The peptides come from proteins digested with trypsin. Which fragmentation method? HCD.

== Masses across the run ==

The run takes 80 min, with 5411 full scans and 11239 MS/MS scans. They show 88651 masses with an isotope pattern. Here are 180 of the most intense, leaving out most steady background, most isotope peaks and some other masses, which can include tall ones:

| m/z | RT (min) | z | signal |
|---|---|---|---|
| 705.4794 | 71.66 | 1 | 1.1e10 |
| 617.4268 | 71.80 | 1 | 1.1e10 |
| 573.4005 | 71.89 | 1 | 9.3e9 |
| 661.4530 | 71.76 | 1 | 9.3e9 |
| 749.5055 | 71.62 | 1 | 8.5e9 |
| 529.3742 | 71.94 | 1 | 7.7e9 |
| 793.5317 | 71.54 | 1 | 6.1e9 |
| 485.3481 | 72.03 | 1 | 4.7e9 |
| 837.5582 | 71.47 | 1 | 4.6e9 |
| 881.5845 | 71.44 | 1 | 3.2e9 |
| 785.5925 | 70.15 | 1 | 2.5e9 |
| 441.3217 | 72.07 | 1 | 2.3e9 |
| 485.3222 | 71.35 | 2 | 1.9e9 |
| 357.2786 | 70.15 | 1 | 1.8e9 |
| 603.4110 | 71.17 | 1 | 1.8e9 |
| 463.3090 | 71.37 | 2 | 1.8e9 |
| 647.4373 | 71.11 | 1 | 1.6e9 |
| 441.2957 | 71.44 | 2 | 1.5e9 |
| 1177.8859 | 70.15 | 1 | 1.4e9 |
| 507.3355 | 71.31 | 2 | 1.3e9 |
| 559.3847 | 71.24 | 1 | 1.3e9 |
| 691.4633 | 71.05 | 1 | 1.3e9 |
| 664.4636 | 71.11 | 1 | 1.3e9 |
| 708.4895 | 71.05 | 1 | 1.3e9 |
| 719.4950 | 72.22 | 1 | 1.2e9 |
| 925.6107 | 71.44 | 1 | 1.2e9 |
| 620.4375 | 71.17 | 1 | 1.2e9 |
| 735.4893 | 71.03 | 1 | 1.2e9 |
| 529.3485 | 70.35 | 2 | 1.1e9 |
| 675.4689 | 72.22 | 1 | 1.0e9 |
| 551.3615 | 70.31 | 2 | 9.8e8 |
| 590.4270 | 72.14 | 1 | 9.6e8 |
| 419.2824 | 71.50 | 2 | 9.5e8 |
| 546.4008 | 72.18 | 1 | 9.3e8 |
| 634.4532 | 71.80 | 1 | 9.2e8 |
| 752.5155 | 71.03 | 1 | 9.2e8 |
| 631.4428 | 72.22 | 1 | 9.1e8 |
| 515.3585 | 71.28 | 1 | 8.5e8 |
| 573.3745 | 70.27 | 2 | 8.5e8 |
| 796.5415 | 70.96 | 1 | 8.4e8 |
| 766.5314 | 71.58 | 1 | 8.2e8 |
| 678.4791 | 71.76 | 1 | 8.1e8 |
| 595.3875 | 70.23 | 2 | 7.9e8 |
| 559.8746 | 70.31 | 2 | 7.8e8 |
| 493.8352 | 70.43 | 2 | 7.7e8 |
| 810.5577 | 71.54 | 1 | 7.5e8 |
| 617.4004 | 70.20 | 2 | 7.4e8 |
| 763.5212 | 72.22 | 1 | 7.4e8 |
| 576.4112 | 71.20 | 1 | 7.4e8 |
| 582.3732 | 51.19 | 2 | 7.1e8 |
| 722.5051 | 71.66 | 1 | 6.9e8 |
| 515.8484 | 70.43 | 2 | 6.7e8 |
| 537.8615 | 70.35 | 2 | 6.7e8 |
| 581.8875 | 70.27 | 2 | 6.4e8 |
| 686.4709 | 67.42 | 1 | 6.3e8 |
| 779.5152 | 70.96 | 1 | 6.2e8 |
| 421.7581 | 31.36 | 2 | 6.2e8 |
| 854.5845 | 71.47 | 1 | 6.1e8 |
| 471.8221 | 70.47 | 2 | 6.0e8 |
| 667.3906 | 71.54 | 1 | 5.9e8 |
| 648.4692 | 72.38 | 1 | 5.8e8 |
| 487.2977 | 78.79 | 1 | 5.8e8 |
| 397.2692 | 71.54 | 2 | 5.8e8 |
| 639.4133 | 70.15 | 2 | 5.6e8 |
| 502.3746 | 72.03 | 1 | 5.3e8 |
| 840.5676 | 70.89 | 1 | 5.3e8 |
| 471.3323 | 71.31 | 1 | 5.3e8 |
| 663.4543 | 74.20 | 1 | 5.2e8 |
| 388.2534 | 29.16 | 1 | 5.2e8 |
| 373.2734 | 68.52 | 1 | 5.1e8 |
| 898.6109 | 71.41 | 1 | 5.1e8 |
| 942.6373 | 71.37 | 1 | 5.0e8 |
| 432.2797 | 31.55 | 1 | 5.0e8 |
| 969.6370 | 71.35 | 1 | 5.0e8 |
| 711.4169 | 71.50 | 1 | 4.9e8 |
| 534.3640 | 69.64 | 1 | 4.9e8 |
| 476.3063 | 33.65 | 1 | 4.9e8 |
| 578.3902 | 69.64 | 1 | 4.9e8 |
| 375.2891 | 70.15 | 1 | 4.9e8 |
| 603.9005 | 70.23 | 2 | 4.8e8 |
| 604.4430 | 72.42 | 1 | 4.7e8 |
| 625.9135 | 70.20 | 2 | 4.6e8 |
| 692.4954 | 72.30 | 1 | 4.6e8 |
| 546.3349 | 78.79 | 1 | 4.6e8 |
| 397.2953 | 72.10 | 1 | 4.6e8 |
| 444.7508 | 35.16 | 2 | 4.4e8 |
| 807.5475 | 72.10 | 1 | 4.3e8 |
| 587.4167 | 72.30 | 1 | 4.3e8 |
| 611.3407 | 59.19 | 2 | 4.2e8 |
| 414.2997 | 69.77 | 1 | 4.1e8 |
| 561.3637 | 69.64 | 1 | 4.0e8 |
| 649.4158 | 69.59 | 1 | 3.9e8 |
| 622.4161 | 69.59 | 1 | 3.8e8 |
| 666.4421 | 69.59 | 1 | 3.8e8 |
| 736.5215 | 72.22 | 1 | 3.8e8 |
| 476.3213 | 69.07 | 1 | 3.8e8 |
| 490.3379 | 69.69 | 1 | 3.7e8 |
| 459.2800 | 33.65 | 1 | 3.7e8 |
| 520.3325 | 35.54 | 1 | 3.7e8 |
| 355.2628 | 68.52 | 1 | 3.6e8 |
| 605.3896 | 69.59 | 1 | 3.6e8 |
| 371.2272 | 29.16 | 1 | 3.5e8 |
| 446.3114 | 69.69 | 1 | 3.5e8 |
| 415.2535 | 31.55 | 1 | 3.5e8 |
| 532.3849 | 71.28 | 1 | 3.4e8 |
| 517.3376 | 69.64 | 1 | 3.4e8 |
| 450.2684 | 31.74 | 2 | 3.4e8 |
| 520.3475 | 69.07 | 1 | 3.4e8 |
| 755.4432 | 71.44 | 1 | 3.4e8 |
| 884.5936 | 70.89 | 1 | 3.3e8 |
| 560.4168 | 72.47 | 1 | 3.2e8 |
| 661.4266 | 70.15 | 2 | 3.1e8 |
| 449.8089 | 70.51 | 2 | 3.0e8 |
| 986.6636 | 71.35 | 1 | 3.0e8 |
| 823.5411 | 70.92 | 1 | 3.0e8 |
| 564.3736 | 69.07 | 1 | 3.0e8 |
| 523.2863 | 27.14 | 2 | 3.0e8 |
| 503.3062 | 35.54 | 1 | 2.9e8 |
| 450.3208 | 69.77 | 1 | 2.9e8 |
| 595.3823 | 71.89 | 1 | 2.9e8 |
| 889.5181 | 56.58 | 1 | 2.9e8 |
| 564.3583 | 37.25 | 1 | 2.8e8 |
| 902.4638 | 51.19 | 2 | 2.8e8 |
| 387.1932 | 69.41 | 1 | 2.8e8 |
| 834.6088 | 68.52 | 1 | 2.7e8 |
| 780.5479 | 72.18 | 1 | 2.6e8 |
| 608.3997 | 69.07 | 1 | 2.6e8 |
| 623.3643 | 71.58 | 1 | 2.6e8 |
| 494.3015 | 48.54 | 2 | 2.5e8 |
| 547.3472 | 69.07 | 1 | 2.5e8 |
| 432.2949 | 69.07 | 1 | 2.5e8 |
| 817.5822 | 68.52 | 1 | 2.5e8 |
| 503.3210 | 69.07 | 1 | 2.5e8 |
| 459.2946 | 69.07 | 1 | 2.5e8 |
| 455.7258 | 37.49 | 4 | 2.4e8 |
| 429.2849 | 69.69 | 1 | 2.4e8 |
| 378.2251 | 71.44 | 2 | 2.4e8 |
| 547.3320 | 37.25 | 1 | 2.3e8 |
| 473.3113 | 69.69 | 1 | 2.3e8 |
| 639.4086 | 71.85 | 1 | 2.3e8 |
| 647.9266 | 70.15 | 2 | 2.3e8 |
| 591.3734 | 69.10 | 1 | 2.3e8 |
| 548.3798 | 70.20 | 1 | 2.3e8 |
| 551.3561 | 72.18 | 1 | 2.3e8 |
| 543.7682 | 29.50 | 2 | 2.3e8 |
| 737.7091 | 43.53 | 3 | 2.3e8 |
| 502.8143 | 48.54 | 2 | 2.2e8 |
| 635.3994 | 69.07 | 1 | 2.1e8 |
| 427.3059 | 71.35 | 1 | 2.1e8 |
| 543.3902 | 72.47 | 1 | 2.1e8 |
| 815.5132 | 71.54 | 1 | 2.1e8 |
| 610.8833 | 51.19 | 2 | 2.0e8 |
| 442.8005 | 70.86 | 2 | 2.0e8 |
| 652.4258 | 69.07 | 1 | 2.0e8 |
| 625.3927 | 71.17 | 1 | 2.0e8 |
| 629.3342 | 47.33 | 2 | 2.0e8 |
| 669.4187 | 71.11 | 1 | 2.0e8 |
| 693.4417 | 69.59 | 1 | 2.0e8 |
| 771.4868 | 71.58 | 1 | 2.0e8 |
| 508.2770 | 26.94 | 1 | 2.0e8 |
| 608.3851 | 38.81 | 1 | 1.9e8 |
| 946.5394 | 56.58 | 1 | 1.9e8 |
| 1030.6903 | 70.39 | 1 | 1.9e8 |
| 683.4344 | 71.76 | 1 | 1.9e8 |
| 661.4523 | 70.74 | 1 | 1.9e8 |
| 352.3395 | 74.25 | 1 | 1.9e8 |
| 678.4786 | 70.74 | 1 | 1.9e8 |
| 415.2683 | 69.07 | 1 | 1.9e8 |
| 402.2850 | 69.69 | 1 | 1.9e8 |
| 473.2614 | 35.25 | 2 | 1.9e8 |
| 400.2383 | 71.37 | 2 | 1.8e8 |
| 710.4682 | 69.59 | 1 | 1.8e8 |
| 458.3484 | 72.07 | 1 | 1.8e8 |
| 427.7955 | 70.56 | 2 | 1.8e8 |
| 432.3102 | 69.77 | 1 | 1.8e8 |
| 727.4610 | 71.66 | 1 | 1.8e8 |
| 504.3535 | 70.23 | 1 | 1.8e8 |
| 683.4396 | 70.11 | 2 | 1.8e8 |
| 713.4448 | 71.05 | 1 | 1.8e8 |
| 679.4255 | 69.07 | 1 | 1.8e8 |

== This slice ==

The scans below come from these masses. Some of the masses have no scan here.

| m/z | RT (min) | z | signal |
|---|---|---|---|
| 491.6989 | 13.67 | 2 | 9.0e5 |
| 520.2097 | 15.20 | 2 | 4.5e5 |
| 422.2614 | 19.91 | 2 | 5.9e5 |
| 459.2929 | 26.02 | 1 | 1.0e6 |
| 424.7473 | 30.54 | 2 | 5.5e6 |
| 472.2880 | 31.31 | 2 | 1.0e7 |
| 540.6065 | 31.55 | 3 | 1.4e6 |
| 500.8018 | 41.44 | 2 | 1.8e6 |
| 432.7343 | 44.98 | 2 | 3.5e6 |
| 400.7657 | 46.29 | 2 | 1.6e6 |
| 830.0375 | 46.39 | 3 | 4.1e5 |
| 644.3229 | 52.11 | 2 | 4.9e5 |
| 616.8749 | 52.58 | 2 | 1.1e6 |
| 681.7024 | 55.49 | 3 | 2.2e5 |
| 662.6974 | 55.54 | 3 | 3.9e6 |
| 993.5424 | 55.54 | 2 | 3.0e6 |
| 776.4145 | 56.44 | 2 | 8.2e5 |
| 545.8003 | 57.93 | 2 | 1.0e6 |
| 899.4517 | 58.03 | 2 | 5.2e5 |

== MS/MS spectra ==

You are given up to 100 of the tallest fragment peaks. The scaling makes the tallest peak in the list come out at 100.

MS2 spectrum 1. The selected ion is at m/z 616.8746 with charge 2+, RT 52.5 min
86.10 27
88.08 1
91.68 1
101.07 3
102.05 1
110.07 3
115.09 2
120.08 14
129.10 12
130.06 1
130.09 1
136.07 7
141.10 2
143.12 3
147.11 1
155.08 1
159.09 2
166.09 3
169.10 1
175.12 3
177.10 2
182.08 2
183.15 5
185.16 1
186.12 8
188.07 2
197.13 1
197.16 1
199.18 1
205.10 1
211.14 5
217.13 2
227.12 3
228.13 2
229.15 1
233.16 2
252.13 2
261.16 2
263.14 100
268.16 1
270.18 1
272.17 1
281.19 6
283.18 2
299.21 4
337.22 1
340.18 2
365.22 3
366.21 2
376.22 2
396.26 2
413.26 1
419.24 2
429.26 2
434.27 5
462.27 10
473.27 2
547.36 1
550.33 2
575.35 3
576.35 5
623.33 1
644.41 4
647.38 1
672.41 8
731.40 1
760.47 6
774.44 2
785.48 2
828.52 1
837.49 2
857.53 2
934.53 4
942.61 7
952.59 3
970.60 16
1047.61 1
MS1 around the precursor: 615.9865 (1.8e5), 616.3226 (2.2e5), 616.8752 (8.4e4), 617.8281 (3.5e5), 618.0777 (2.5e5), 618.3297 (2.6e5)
Sequences that fit:
1. GKLPPGPIPLPF | 99%
What each peak is:
ion	m/z
y2	263.14
Imm-L/I	86.10
b10	970.60
Imm-F	120.08
PPGPI internal	462.27
b2	186.12
a10	942.61
b3-H2O	281.19
b8	760.47
LP-CO internal	183.15
LP internal	211.14
y9	934.53
b3	299.21
y1	166.09
PGPIPL internal	575.35
LPPG internal	365.22
b10-H2O	952.59
y4	473.27
b4	396.26
y8	837.49
b9²⁺	429.26
b6	550.33
PPG internal	252.13
y3	376.22
b2-NH3	169.10
PG internal	155.08
b7	647.38
y10	1047.61
GPI internal	268.16

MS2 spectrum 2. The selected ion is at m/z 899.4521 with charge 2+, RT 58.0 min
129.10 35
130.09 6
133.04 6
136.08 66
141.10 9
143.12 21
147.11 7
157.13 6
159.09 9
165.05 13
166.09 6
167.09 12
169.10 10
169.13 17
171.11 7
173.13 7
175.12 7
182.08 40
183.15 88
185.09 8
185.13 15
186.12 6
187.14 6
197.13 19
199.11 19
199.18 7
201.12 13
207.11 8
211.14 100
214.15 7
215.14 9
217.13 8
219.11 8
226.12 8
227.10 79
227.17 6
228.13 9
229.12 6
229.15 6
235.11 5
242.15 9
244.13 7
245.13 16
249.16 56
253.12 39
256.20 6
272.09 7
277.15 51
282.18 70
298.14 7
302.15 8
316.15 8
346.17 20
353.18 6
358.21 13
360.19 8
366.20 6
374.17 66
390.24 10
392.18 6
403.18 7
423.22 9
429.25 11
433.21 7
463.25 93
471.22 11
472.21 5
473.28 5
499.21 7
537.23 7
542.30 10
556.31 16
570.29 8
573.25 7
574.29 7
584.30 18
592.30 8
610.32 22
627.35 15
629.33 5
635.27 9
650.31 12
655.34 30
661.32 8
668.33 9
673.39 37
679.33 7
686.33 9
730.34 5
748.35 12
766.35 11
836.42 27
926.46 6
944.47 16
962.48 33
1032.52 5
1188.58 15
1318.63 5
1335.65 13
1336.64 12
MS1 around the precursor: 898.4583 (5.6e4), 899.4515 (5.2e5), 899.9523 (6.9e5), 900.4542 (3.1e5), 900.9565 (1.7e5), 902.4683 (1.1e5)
Sequences that fit:
1. YILSDSSPVPEFPLAY | 99%
What each peak is:
ion	m/z
y4	463.25
PLA internal	282.18
Imm-Y	136.08
PEF internal	374.17
a2	249.16
b2	277.15
y1	182.08
y2	253.12
b9	962.48
PEFPLA internal	655.34
y7	836.42
y5	610.32
PEFPL internal	584.30
b9-H2O	944.47
b11	1188.58
FPL internal	358.21
b12	1335.65
b7-H2O	748.35
PEFP internal	471.22
b7	766.35
b3	390.24
PVPE internal	423.22
PVPEF internal	570.29
b5	592.30
LSD internal	316.15
b6-H2O	661.32
b6	679.33
b5-H2O	574.29
LSDS internal	403.18
LSD-H2O internal	298.14
y3	366.20
y2-H2O	235.11

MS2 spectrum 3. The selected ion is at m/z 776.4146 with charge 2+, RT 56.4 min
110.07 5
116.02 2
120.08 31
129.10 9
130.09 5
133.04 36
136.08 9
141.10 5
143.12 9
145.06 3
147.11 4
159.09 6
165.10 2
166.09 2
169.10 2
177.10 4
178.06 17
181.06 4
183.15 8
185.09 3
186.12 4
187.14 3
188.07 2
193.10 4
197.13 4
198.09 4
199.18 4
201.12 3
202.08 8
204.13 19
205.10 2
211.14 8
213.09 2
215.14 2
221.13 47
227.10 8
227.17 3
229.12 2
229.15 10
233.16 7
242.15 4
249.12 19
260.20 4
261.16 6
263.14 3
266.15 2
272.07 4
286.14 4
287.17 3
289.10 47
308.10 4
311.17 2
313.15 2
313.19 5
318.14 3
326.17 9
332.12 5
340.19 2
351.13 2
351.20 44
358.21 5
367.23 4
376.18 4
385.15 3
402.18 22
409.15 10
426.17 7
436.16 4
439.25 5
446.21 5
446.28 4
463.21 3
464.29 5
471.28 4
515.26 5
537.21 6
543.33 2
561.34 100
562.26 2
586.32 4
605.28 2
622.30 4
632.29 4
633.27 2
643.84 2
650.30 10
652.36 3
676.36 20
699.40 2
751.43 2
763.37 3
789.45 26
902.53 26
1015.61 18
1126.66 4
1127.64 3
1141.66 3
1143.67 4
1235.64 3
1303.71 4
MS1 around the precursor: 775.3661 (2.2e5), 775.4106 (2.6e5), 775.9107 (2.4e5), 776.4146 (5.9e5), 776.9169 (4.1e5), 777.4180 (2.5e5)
Sequences that fit: none found

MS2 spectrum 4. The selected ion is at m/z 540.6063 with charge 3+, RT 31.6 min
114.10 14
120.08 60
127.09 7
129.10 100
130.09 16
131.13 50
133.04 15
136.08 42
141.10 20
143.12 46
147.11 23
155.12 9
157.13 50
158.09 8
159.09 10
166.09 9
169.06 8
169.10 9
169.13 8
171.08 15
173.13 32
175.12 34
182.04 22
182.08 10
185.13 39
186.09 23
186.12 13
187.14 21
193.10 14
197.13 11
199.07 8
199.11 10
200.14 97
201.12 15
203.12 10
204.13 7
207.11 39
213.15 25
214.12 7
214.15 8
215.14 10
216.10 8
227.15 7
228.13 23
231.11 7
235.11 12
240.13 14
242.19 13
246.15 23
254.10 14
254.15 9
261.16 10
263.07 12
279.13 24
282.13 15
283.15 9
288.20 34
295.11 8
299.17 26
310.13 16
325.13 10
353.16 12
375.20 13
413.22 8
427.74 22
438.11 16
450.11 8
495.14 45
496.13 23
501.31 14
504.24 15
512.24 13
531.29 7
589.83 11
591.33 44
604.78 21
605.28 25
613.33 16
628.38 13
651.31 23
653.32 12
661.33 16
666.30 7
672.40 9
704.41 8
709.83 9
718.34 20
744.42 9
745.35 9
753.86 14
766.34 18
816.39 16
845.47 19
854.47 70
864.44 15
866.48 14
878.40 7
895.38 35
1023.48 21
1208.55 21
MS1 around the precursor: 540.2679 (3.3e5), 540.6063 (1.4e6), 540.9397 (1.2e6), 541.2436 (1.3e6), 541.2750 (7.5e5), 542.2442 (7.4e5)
Sequences that fit:
1. LANIGQKEDFEEAR | 99%
What each peak is:
ion	m/z
b8	854.47
Imm-F	120.08
a2	157.13
b2	185.13
y7	895.38
y1	175.12
b3	299.17
y10²⁺ iso1	605.28
y2	246.15
y5	651.31
b8²⁺	427.74
y10²⁺	604.78
y8	1023.48
y10	1208.55
y12²⁺	718.34
y6	766.34
y11²⁺	661.33
y4	504.24
y13²⁺	753.86
y8²⁺	512.24
y3	375.20
y12-NH3²⁺	709.83
y13-NH3²⁺	745.35
y1-NH3	158.09
NIGQ internal	413.22

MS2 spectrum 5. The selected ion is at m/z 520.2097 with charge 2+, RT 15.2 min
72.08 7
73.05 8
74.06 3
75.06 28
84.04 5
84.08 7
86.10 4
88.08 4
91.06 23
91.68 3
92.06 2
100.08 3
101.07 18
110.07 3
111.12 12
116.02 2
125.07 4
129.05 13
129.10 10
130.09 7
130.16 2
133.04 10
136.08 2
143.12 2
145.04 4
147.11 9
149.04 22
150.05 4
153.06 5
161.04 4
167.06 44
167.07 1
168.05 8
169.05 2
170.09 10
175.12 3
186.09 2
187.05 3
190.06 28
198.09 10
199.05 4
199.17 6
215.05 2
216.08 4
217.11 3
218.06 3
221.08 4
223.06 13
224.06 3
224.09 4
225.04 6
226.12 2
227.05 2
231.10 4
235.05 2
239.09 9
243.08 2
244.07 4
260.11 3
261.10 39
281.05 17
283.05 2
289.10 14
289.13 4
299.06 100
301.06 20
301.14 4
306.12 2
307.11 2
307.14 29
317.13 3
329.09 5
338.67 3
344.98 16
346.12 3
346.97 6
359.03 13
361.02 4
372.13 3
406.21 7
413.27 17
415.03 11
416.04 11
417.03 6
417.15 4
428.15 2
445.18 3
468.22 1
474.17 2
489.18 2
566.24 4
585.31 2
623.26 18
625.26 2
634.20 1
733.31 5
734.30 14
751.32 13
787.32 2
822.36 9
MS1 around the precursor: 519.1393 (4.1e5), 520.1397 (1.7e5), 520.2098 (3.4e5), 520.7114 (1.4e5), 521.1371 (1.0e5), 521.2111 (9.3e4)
Sequences that fit:
1. [Carbamidomethyl]-C[Carbamidomethyl]AQGC[Carbamidomethyl]VC[Carbamidomethyl]K | 90%
What each peak is:
ion	m/z
a2	261.10
y2	307.14
a1	190.06
y5	623.26
Imm-Q	101.07
y6-NH3	734.30
b2	289.10
y6	751.32
y1-H2O	129.10
Imm-C(cam)	133.04
y1	147.11
y7	822.36
Imm-K-NH3	84.08
Imm-V	72.08
y3	406.21
y1-NH3	130.09
Imm-Q-NH3	84.04
y4	566.24
b3	417.15
y2-H2O	289.13
QGC[Carbamidomethyl] internal	346.12
QGC[Carbamidomethyl]V internal	445.18
GC[Carbamidomethyl]V internal	317.13
b1	218.06
b4	474.17
b5	634.20

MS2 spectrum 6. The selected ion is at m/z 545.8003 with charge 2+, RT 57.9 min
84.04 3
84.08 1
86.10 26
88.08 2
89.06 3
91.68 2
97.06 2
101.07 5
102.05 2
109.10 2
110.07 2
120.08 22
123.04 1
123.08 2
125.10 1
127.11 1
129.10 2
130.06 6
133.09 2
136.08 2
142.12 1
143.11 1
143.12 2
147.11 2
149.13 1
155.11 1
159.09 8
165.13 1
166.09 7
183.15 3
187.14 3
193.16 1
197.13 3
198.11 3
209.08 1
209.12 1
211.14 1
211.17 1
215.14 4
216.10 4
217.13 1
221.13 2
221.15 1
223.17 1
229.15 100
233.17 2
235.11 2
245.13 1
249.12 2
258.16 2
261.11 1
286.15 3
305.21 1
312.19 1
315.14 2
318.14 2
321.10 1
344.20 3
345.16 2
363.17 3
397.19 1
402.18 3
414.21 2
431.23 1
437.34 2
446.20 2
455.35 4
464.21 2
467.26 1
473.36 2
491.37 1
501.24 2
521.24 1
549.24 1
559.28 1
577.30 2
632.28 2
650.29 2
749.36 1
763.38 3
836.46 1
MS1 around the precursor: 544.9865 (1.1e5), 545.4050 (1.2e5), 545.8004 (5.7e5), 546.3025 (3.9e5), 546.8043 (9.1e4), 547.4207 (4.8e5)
Sequences that fit:
1. ITFSQWVPL | 95%
What each peak is:
ion	m/z
y2	229.15
Imm-L/I	86.10
Imm-F	120.08
Imm-W	159.09
Imm-Q	101.07
SQ internal	216.10
b2	215.14
FSQ internal	363.17
SQW internal	402.18
a2	187.14
Imm-Q-NH3	84.04
b2-H2O	197.13
WV internal	286.15
b6	763.38
b3-H2O	344.20
TF internal	249.12
b5	577.30
SQWV internal	501.24
QW internal	315.14
FSQ-H2O internal	345.16
TF-CO internal	221.13
QWV internal	414.21
WV-CO internal	258.16
FS internal	235.11
TFSQ internal	464.21
b5-H2O	559.28
FSQW internal	549.24
y2-H2O	211.14
b4-H2O	431.23

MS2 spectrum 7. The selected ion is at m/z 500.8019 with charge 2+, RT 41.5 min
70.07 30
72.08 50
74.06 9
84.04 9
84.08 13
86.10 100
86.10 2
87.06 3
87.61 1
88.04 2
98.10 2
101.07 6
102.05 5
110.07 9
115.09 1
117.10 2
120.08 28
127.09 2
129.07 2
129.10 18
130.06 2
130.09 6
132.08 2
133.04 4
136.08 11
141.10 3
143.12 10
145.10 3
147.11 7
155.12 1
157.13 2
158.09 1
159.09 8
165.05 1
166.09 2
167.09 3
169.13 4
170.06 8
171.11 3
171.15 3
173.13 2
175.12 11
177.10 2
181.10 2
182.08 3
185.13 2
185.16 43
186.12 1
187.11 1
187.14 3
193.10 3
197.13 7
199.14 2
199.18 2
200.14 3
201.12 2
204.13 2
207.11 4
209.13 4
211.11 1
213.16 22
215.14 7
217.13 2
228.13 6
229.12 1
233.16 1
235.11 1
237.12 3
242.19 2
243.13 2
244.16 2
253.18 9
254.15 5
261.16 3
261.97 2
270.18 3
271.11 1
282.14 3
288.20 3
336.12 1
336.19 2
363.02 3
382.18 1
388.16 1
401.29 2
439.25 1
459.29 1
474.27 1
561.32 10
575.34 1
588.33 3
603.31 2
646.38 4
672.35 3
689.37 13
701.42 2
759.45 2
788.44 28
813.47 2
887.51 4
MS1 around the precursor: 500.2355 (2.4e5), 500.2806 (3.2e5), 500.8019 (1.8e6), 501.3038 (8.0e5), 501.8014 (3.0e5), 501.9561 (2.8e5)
Sequences that fit:
1. LVVQC[Carbamidomethyl]LLR | 99%
What each peak is:
ion	m/z
Imm-L/I	86.10
Imm-V	72.08
a2	185.16
y6	788.44
b2	213.16
y5	689.37
y1	175.12
y4	561.32
Imm-Q-NH3	84.04
Imm-Q	101.07
VQ internal	228.13
Imm-C(cam)	133.04
y7	887.51
y2	288.20
y5-NH3	672.35
VQ-CO internal	200.14
VV-CO internal	171.15
VV internal	199.14
y3	401.29
y1-NH3	158.09
VQC[Carbamidomethyl] internal	388.16

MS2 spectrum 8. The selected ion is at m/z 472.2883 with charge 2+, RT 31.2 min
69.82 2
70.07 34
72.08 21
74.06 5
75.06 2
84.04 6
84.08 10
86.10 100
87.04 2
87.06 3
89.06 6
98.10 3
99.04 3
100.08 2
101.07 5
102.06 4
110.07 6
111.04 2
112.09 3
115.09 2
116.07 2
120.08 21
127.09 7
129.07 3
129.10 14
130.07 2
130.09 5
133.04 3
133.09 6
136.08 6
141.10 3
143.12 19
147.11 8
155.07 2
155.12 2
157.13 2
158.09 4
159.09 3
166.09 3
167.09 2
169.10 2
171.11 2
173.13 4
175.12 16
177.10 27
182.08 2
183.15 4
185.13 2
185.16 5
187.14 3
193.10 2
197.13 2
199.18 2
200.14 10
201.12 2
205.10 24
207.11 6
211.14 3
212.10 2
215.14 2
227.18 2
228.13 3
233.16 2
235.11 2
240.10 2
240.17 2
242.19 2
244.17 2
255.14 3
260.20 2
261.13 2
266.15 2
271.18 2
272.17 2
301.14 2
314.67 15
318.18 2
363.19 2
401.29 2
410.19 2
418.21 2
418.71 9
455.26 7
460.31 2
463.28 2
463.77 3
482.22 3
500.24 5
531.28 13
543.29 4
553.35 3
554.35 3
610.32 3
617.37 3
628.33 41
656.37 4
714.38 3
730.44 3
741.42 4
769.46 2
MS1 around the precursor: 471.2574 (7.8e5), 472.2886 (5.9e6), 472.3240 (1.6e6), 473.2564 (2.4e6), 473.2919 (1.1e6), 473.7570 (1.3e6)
Sequences that fit:
1. RGIESILR | 95%
What each peak is:
ion	m/z
Imm-L/I	86.10
y1	175.12
Imm-E-H2O	84.04
b6	656.37
y1-NH3	158.09
b5	543.29
Imm-E	102.06
y6	730.44
Imm-R-NH3	112.09
y5	617.37
prec-NH3²⁺	463.77
b7	769.46
y3	401.29
prec-H2O²⁺	463.28
y2-NH3	271.18

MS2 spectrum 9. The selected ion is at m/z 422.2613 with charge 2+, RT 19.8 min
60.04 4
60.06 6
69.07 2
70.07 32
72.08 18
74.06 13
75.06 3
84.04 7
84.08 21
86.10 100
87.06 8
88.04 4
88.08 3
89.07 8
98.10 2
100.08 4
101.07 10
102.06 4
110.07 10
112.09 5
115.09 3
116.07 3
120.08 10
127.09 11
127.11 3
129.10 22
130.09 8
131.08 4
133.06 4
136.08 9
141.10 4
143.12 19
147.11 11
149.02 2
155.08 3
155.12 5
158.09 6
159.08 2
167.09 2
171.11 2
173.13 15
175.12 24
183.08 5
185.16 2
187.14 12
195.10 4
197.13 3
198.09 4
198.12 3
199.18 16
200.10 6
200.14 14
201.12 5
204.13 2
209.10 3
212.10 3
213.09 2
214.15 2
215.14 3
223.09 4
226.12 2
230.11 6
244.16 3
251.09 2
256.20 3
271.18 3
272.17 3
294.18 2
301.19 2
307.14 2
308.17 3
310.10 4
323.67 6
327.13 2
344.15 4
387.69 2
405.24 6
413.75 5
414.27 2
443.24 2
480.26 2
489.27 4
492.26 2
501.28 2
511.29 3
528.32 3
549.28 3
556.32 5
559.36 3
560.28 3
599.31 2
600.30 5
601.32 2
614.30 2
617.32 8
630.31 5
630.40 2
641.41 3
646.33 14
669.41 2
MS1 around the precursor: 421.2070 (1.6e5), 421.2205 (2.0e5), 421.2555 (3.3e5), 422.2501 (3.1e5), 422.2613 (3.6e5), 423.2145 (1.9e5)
Sequences that fit:
1. [Carbamidomethyl]-RAASLLR | 50%
What each peak is:
ion	m/z
Imm-L/I	86.10
y1	175.12
AAS internal	230.11
y1-NH3	158.09
b5	556.32
Imm-R-NH3	112.09
prec-NH3²⁺	413.75
Imm-S	60.04
a6	641.41
y2-NH3	271.18
y5	559.36
AAS-H2O internal	212.10
a5	528.32
b6	669.41
b4	443.24
y6	630.40

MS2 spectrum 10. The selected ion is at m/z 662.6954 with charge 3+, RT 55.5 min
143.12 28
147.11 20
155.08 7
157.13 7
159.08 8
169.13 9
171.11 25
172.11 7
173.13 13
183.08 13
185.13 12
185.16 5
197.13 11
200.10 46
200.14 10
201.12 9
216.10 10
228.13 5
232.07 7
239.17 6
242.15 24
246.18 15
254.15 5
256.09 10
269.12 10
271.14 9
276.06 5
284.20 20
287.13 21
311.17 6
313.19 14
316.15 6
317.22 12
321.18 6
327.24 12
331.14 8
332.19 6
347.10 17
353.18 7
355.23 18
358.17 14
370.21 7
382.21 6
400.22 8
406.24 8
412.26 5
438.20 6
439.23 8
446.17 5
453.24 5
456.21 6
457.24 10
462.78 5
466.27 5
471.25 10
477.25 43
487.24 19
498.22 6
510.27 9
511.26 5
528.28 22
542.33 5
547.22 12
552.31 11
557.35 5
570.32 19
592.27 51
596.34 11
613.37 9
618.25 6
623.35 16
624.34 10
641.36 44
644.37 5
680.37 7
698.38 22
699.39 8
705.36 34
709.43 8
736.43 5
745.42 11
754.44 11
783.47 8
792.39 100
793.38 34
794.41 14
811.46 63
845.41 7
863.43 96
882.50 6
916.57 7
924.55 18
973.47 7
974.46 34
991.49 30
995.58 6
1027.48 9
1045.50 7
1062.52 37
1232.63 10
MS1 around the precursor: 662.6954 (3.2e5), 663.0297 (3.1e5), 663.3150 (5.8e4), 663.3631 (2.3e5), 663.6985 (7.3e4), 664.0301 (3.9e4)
Sequences that fit:
1. IGIASQALGIAQASLDC[Carbamidomethyl]AVK | 99%
What each peak is:
ion	m/z
y7	792.39
y8	863.43
b9	811.46
y5	592.27
QA internal	200.10
b7	641.36
y4	477.25
y10	1062.52
y9-NH3	974.46
y6	705.36
y9	991.49
a2	143.12
b2	171.11
GIA internal	242.15
ASQ internal	287.13
b3	284.20
y1	147.11
b6	570.32
y9-H2O²⁺	487.24
b4	355.23
b10	924.55
DC[Carbamidomethyl]A internal	347.10
b7-H2O	623.35
y2	246.18
ASQA internal	358.17
QAL internal	313.19
SL-CO internal	173.13
y3	317.22
a4	327.24
IA internal	185.13
b8	754.44
b6-H2O	552.31
y12	1232.63
ASQ-H2O internal	269.12
SQ internal	216.10
SL internal	201.12
AQA internal	271.14
a7	613.37
a9	783.47
AS internal	159.08
C[Carbamidomethyl]AV internal	331.14
IASQ internal	400.22
y6²⁺	353.18
y10-NH3	1045.50
y9-H2O	973.47
QA-CO internal	172.11
y8-H2O	845.41
C[Carbamidomethyl]A internal	232.07
IA-CO internal	157.13
b11	995.58
SLD internal	316.15
a6	542.33
DC[Carbamidomethyl]AV internal	446.17
DC[Carbamidomethyl] internal	276.06
b8-H2O	736.43

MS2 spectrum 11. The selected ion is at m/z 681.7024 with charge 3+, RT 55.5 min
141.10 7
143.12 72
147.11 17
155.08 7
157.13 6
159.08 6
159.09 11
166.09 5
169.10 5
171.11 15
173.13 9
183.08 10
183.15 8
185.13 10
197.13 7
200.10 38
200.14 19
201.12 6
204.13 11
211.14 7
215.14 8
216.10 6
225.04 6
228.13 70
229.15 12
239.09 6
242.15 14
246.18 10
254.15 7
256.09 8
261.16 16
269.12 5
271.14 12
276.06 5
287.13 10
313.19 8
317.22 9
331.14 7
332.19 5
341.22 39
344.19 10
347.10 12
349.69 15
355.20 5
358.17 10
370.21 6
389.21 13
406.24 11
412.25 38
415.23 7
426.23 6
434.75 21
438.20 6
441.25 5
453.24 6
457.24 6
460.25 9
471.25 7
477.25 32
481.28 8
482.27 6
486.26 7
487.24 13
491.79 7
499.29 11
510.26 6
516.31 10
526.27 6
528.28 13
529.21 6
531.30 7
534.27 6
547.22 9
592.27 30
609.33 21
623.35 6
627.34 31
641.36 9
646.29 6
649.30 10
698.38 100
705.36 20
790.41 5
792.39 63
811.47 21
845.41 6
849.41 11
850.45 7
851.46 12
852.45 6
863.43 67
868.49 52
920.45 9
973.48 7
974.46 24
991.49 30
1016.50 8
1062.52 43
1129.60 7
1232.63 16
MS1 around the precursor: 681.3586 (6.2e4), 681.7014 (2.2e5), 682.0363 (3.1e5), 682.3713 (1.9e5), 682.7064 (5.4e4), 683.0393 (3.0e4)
Relative to scan 10, the neutral mass is about 57.02 Da heavier. Shared peaks include scan 10's y4, y5, y6, y7, y8, y9, y10 and y12. Shifted by that mass: that scan's b2 to 228.13, b3 to 341.22, b4 to 412.25, b6 to 627.34, b7 to 698.38.
Sequences that fit:
1. [Carbamidomethyl]-IGIASQALGIAQASLDC[Carbamidomethyl]AVK | 90%
What each peak is:
ion	m/z
b7	698.38
a1	143.12
b2	228.13
y8	863.43
y7	792.39
b9	868.49
y10	1062.52
b3	341.22
QA internal	200.10
b4	412.25
y4	477.25
b6	627.34
y5	592.27
y9	991.49
y9-NH3	974.46
b8	811.47
b6-H2O	609.33
y6	705.36
a2	200.14
y1	147.11
y12	1232.63
b1	171.11
GIA internal	242.15
y9-H2O²⁺	487.24
b9-NH3	851.46
DC[Carbamidomethyl]A internal	347.10
y2-NH3	229.15
AQA internal	271.14
b5	499.29
IA internal	185.13
y2	246.18
ASQA internal	358.17
ASQ internal	287.13
SL-CO internal	173.13
y3	317.22
b5-H2O	481.28
QAL internal	313.19
C[Carbamidomethyl]AV internal	331.14
y9-H2O	973.48
SL internal	201.12
QALG internal	370.21
y8-H2O	845.41
SQ internal	216.10
IA-CO internal	157.13
AS internal	159.08
ASQ-H2O internal	269.12
DC[Carbamidomethyl] internal	276.06

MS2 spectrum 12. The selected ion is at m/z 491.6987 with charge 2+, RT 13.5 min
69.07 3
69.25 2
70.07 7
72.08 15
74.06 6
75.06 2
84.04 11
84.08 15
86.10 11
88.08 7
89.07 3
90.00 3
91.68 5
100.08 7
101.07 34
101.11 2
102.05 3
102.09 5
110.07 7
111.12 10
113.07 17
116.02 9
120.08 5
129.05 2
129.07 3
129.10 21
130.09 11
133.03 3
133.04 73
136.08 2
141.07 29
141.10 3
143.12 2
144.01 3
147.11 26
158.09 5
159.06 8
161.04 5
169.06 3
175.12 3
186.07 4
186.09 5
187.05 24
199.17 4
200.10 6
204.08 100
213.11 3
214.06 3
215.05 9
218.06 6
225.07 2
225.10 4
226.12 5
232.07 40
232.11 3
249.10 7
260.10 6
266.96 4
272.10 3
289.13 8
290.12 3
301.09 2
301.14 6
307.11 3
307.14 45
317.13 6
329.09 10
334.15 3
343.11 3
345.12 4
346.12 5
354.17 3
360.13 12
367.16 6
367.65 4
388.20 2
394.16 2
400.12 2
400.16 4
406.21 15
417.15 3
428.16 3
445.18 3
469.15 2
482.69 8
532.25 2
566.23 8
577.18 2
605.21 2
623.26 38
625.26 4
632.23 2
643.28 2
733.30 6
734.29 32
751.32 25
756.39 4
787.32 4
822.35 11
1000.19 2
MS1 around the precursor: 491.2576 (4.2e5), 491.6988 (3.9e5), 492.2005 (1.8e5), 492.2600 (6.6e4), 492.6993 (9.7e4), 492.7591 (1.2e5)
Relative to scan 5, the neutral mass is about 57.02 Da lighter. Recurring here: that scan's y1, y2, y3, y4, y5, y6 and y7. Shifted by that mass: scan 5's b2 to 232.07, b3 to 360.13, b4 to 417.15, b5 to 577.18.
Sequences that fit:
1. C[Carbamidomethyl]AQGC[Carbamidomethyl]VC[Carbamidomethyl]K | 99%
What each peak is:
ion	m/z
a2	204.08
a1	133.04
y2	307.14
b2	232.07
y5	623.26
Imm-Q	101.07
y6-NH3	734.29
y1	147.11
y6	751.32
y1-H2O	129.10
Imm-K-NH3	84.08
y3	406.21
Imm-V	72.08
b3	360.13
Imm-Q-NH3	84.04
y7	822.35
y1-NH3	130.09
y2-H2O	289.13
prec-H2O²⁺	482.69
y4	566.23
AQ internal	200.10
C[Carbamidomethyl]V internal	260.10
GC[Carbamidomethyl]V internal	317.13
GC[Carbamidomethyl] internal	218.06
QGC[Carbamidomethyl] internal	346.12
QG internal	186.09
QG-CO internal	158.09
y6-NH3²⁺	367.65
b3-NH3	343.11
b4	417.15
b2-H2O	214.06
y2-NH3	290.12
C[Carbamidomethyl]V-CO internal	232.11
Imm-K	101.11
b5	577.18
y3-H2O	388.20

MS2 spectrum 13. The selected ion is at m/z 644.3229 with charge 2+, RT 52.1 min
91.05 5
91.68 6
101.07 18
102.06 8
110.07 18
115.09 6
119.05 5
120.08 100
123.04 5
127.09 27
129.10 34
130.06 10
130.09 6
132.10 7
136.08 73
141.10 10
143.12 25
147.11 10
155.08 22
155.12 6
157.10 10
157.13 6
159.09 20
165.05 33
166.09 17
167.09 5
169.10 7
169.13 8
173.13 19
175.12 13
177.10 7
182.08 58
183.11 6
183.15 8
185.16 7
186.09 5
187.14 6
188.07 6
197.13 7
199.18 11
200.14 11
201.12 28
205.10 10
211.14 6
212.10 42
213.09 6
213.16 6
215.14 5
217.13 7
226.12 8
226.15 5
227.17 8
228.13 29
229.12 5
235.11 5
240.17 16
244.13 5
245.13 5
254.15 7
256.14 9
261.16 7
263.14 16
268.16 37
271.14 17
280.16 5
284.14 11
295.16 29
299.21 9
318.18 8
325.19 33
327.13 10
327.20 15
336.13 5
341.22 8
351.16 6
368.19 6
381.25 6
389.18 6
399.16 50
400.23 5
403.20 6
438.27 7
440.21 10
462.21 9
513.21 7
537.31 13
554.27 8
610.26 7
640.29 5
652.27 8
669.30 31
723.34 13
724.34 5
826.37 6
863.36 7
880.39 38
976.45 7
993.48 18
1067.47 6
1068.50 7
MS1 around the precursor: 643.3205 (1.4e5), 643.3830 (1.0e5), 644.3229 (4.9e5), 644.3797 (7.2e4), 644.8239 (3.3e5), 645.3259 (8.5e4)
Sequences that fit:
1. VGNPWDPNILY | 99%
What each peak is:
ion	m/z
Imm-Y	136.08
y1	182.08
PWD internal	399.16
b8	880.39
a2	129.10
PNI internal	325.19
b6	669.30
y2	295.16
Imm-W	159.09
b9	993.48
b3	271.14
PWDPNI internal	723.34
b2	157.10
DPN internal	327.13
DPNI internal	440.21
b6-NH3	652.27
b5	554.27
NIL internal	341.22
b9-NH3	976.45
b8-NH3	863.36
NPWD internal	513.21
PNIL internal	438.27
b4	368.19
b4-NH3	351.16

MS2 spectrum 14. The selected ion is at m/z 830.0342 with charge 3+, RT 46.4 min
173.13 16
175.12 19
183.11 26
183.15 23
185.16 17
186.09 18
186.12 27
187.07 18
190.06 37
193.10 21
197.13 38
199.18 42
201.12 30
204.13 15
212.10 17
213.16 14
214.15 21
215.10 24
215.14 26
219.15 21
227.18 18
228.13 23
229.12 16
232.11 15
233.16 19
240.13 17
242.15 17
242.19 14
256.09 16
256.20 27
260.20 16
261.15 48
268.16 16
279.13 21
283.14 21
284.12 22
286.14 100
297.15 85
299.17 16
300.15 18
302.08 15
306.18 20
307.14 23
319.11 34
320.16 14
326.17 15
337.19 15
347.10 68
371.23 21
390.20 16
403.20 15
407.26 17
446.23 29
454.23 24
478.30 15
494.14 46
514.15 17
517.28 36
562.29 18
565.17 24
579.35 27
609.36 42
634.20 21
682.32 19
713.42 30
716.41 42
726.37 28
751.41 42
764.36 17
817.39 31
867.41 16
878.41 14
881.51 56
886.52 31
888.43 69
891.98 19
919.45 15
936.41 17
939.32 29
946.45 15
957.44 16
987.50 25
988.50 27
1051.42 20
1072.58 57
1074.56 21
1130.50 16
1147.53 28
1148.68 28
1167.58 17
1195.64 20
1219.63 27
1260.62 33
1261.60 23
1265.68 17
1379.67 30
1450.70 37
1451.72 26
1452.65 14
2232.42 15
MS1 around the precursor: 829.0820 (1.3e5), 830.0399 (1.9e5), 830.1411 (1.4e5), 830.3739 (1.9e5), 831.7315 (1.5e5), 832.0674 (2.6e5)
Sequences that fit:
1. [Carbamidomethyl]-C[Carbamidomethyl]EM[Oxidation]ASTGEVAC[Carbamidomethyl]FGEGIHTAFLK | 75%
What each peak is:
ion	m/z
GEV internal	286.14
b2	347.10
y10	1072.58
b3	494.14
y6	716.41
y13	1450.70
a1	190.06
a2	319.11
y8	886.52
y12	1379.67
b8	939.32
y5	579.35
y11	1219.63
b4	565.17
b5-H2O	634.20
EVA internal	300.15
y3	407.26
y2	260.20
y4	478.30
y3²⁺	204.13
TAF internal	320.16
y2-H2O	242.19

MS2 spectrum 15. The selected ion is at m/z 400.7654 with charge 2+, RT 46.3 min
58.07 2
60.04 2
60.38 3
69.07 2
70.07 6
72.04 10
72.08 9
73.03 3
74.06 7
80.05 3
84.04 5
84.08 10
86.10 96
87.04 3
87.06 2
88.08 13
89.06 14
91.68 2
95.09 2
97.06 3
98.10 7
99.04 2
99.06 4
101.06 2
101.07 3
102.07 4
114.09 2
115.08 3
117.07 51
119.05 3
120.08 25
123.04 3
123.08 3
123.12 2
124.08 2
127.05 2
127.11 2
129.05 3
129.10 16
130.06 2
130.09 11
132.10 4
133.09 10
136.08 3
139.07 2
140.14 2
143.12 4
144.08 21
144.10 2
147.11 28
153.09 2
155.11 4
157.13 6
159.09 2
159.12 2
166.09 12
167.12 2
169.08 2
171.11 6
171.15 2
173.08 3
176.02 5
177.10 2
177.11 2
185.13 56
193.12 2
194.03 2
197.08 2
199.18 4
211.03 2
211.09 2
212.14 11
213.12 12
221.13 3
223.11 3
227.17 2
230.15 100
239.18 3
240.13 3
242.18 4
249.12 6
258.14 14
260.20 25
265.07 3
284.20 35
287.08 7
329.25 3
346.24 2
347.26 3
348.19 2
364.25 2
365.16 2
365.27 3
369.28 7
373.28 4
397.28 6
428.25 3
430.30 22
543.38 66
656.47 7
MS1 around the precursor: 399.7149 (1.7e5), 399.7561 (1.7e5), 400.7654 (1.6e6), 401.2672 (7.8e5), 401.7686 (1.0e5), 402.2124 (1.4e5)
Sequences that fit:
1. [Carbamidomethyl]-SILGLLK | 85%
What each peak is:
ion	m/z
a2	230.15
Imm-L/I	86.10
y5	543.38
a1	117.07
ILG internal	284.20
y1	147.11
y2	260.20
y4	430.30
y1-H2O	129.10
b2	258.14
y1-NH3	130.09
Imm-K-NH3	84.08
y6	656.47
ILGL internal	397.28
LG internal	171.11
LG-CO internal	143.12
y2-H2O	242.18
y3	373.28
IL-CO internal	199.18
b4	428.25
b2-H2O	240.13
Imm-S	60.04
IL internal	227.17

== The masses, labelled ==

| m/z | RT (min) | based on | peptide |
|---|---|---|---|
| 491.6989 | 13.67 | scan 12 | C[Carbamidomethyl]AQGC[Carbamidomethyl]VC[Carbamidomethyl]K |
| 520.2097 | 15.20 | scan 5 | [Carbamidomethyl]-C[Carbamidomethyl]AQGC[Carbamidomethyl]VC[Carbamidomethyl]K |
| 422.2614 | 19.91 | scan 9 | [Carbamidomethyl]-RAASLLR (uncertain) |
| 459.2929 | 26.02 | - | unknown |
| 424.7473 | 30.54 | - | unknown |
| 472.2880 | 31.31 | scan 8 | RGIESILR |
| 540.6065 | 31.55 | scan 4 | LANIGQKEDFEEAR |
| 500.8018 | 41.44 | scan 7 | LVVQC[Carbamidomethyl]LLR |
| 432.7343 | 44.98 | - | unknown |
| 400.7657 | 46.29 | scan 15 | [Carbamidomethyl]-SILGLLK |
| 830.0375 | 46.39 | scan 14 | [Carbamidomethyl]-C[Carbamidomethyl]EM[Oxidation]ASTGEVAC[Carbamidomethyl]FGEGIHTAFLK (uncertain) |
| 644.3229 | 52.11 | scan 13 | VGNPWDPNILY |
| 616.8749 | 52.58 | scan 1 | GKLPPGPIPLPF |
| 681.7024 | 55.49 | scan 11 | [Carbamidomethyl]-IGIASQALGIAQASLDC[Carbamidomethyl]AVK |
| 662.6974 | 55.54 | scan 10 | IGIASQALGIAQASLDC[Carbamidomethyl]AVK |
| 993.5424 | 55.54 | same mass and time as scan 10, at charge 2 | IGIASQALGIAQASLDC[Carbamidomethyl]AVK |
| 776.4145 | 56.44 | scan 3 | unknown |
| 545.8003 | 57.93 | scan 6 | ITFSQWVPL |
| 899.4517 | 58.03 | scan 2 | YILSDSSPVPEFPLAY |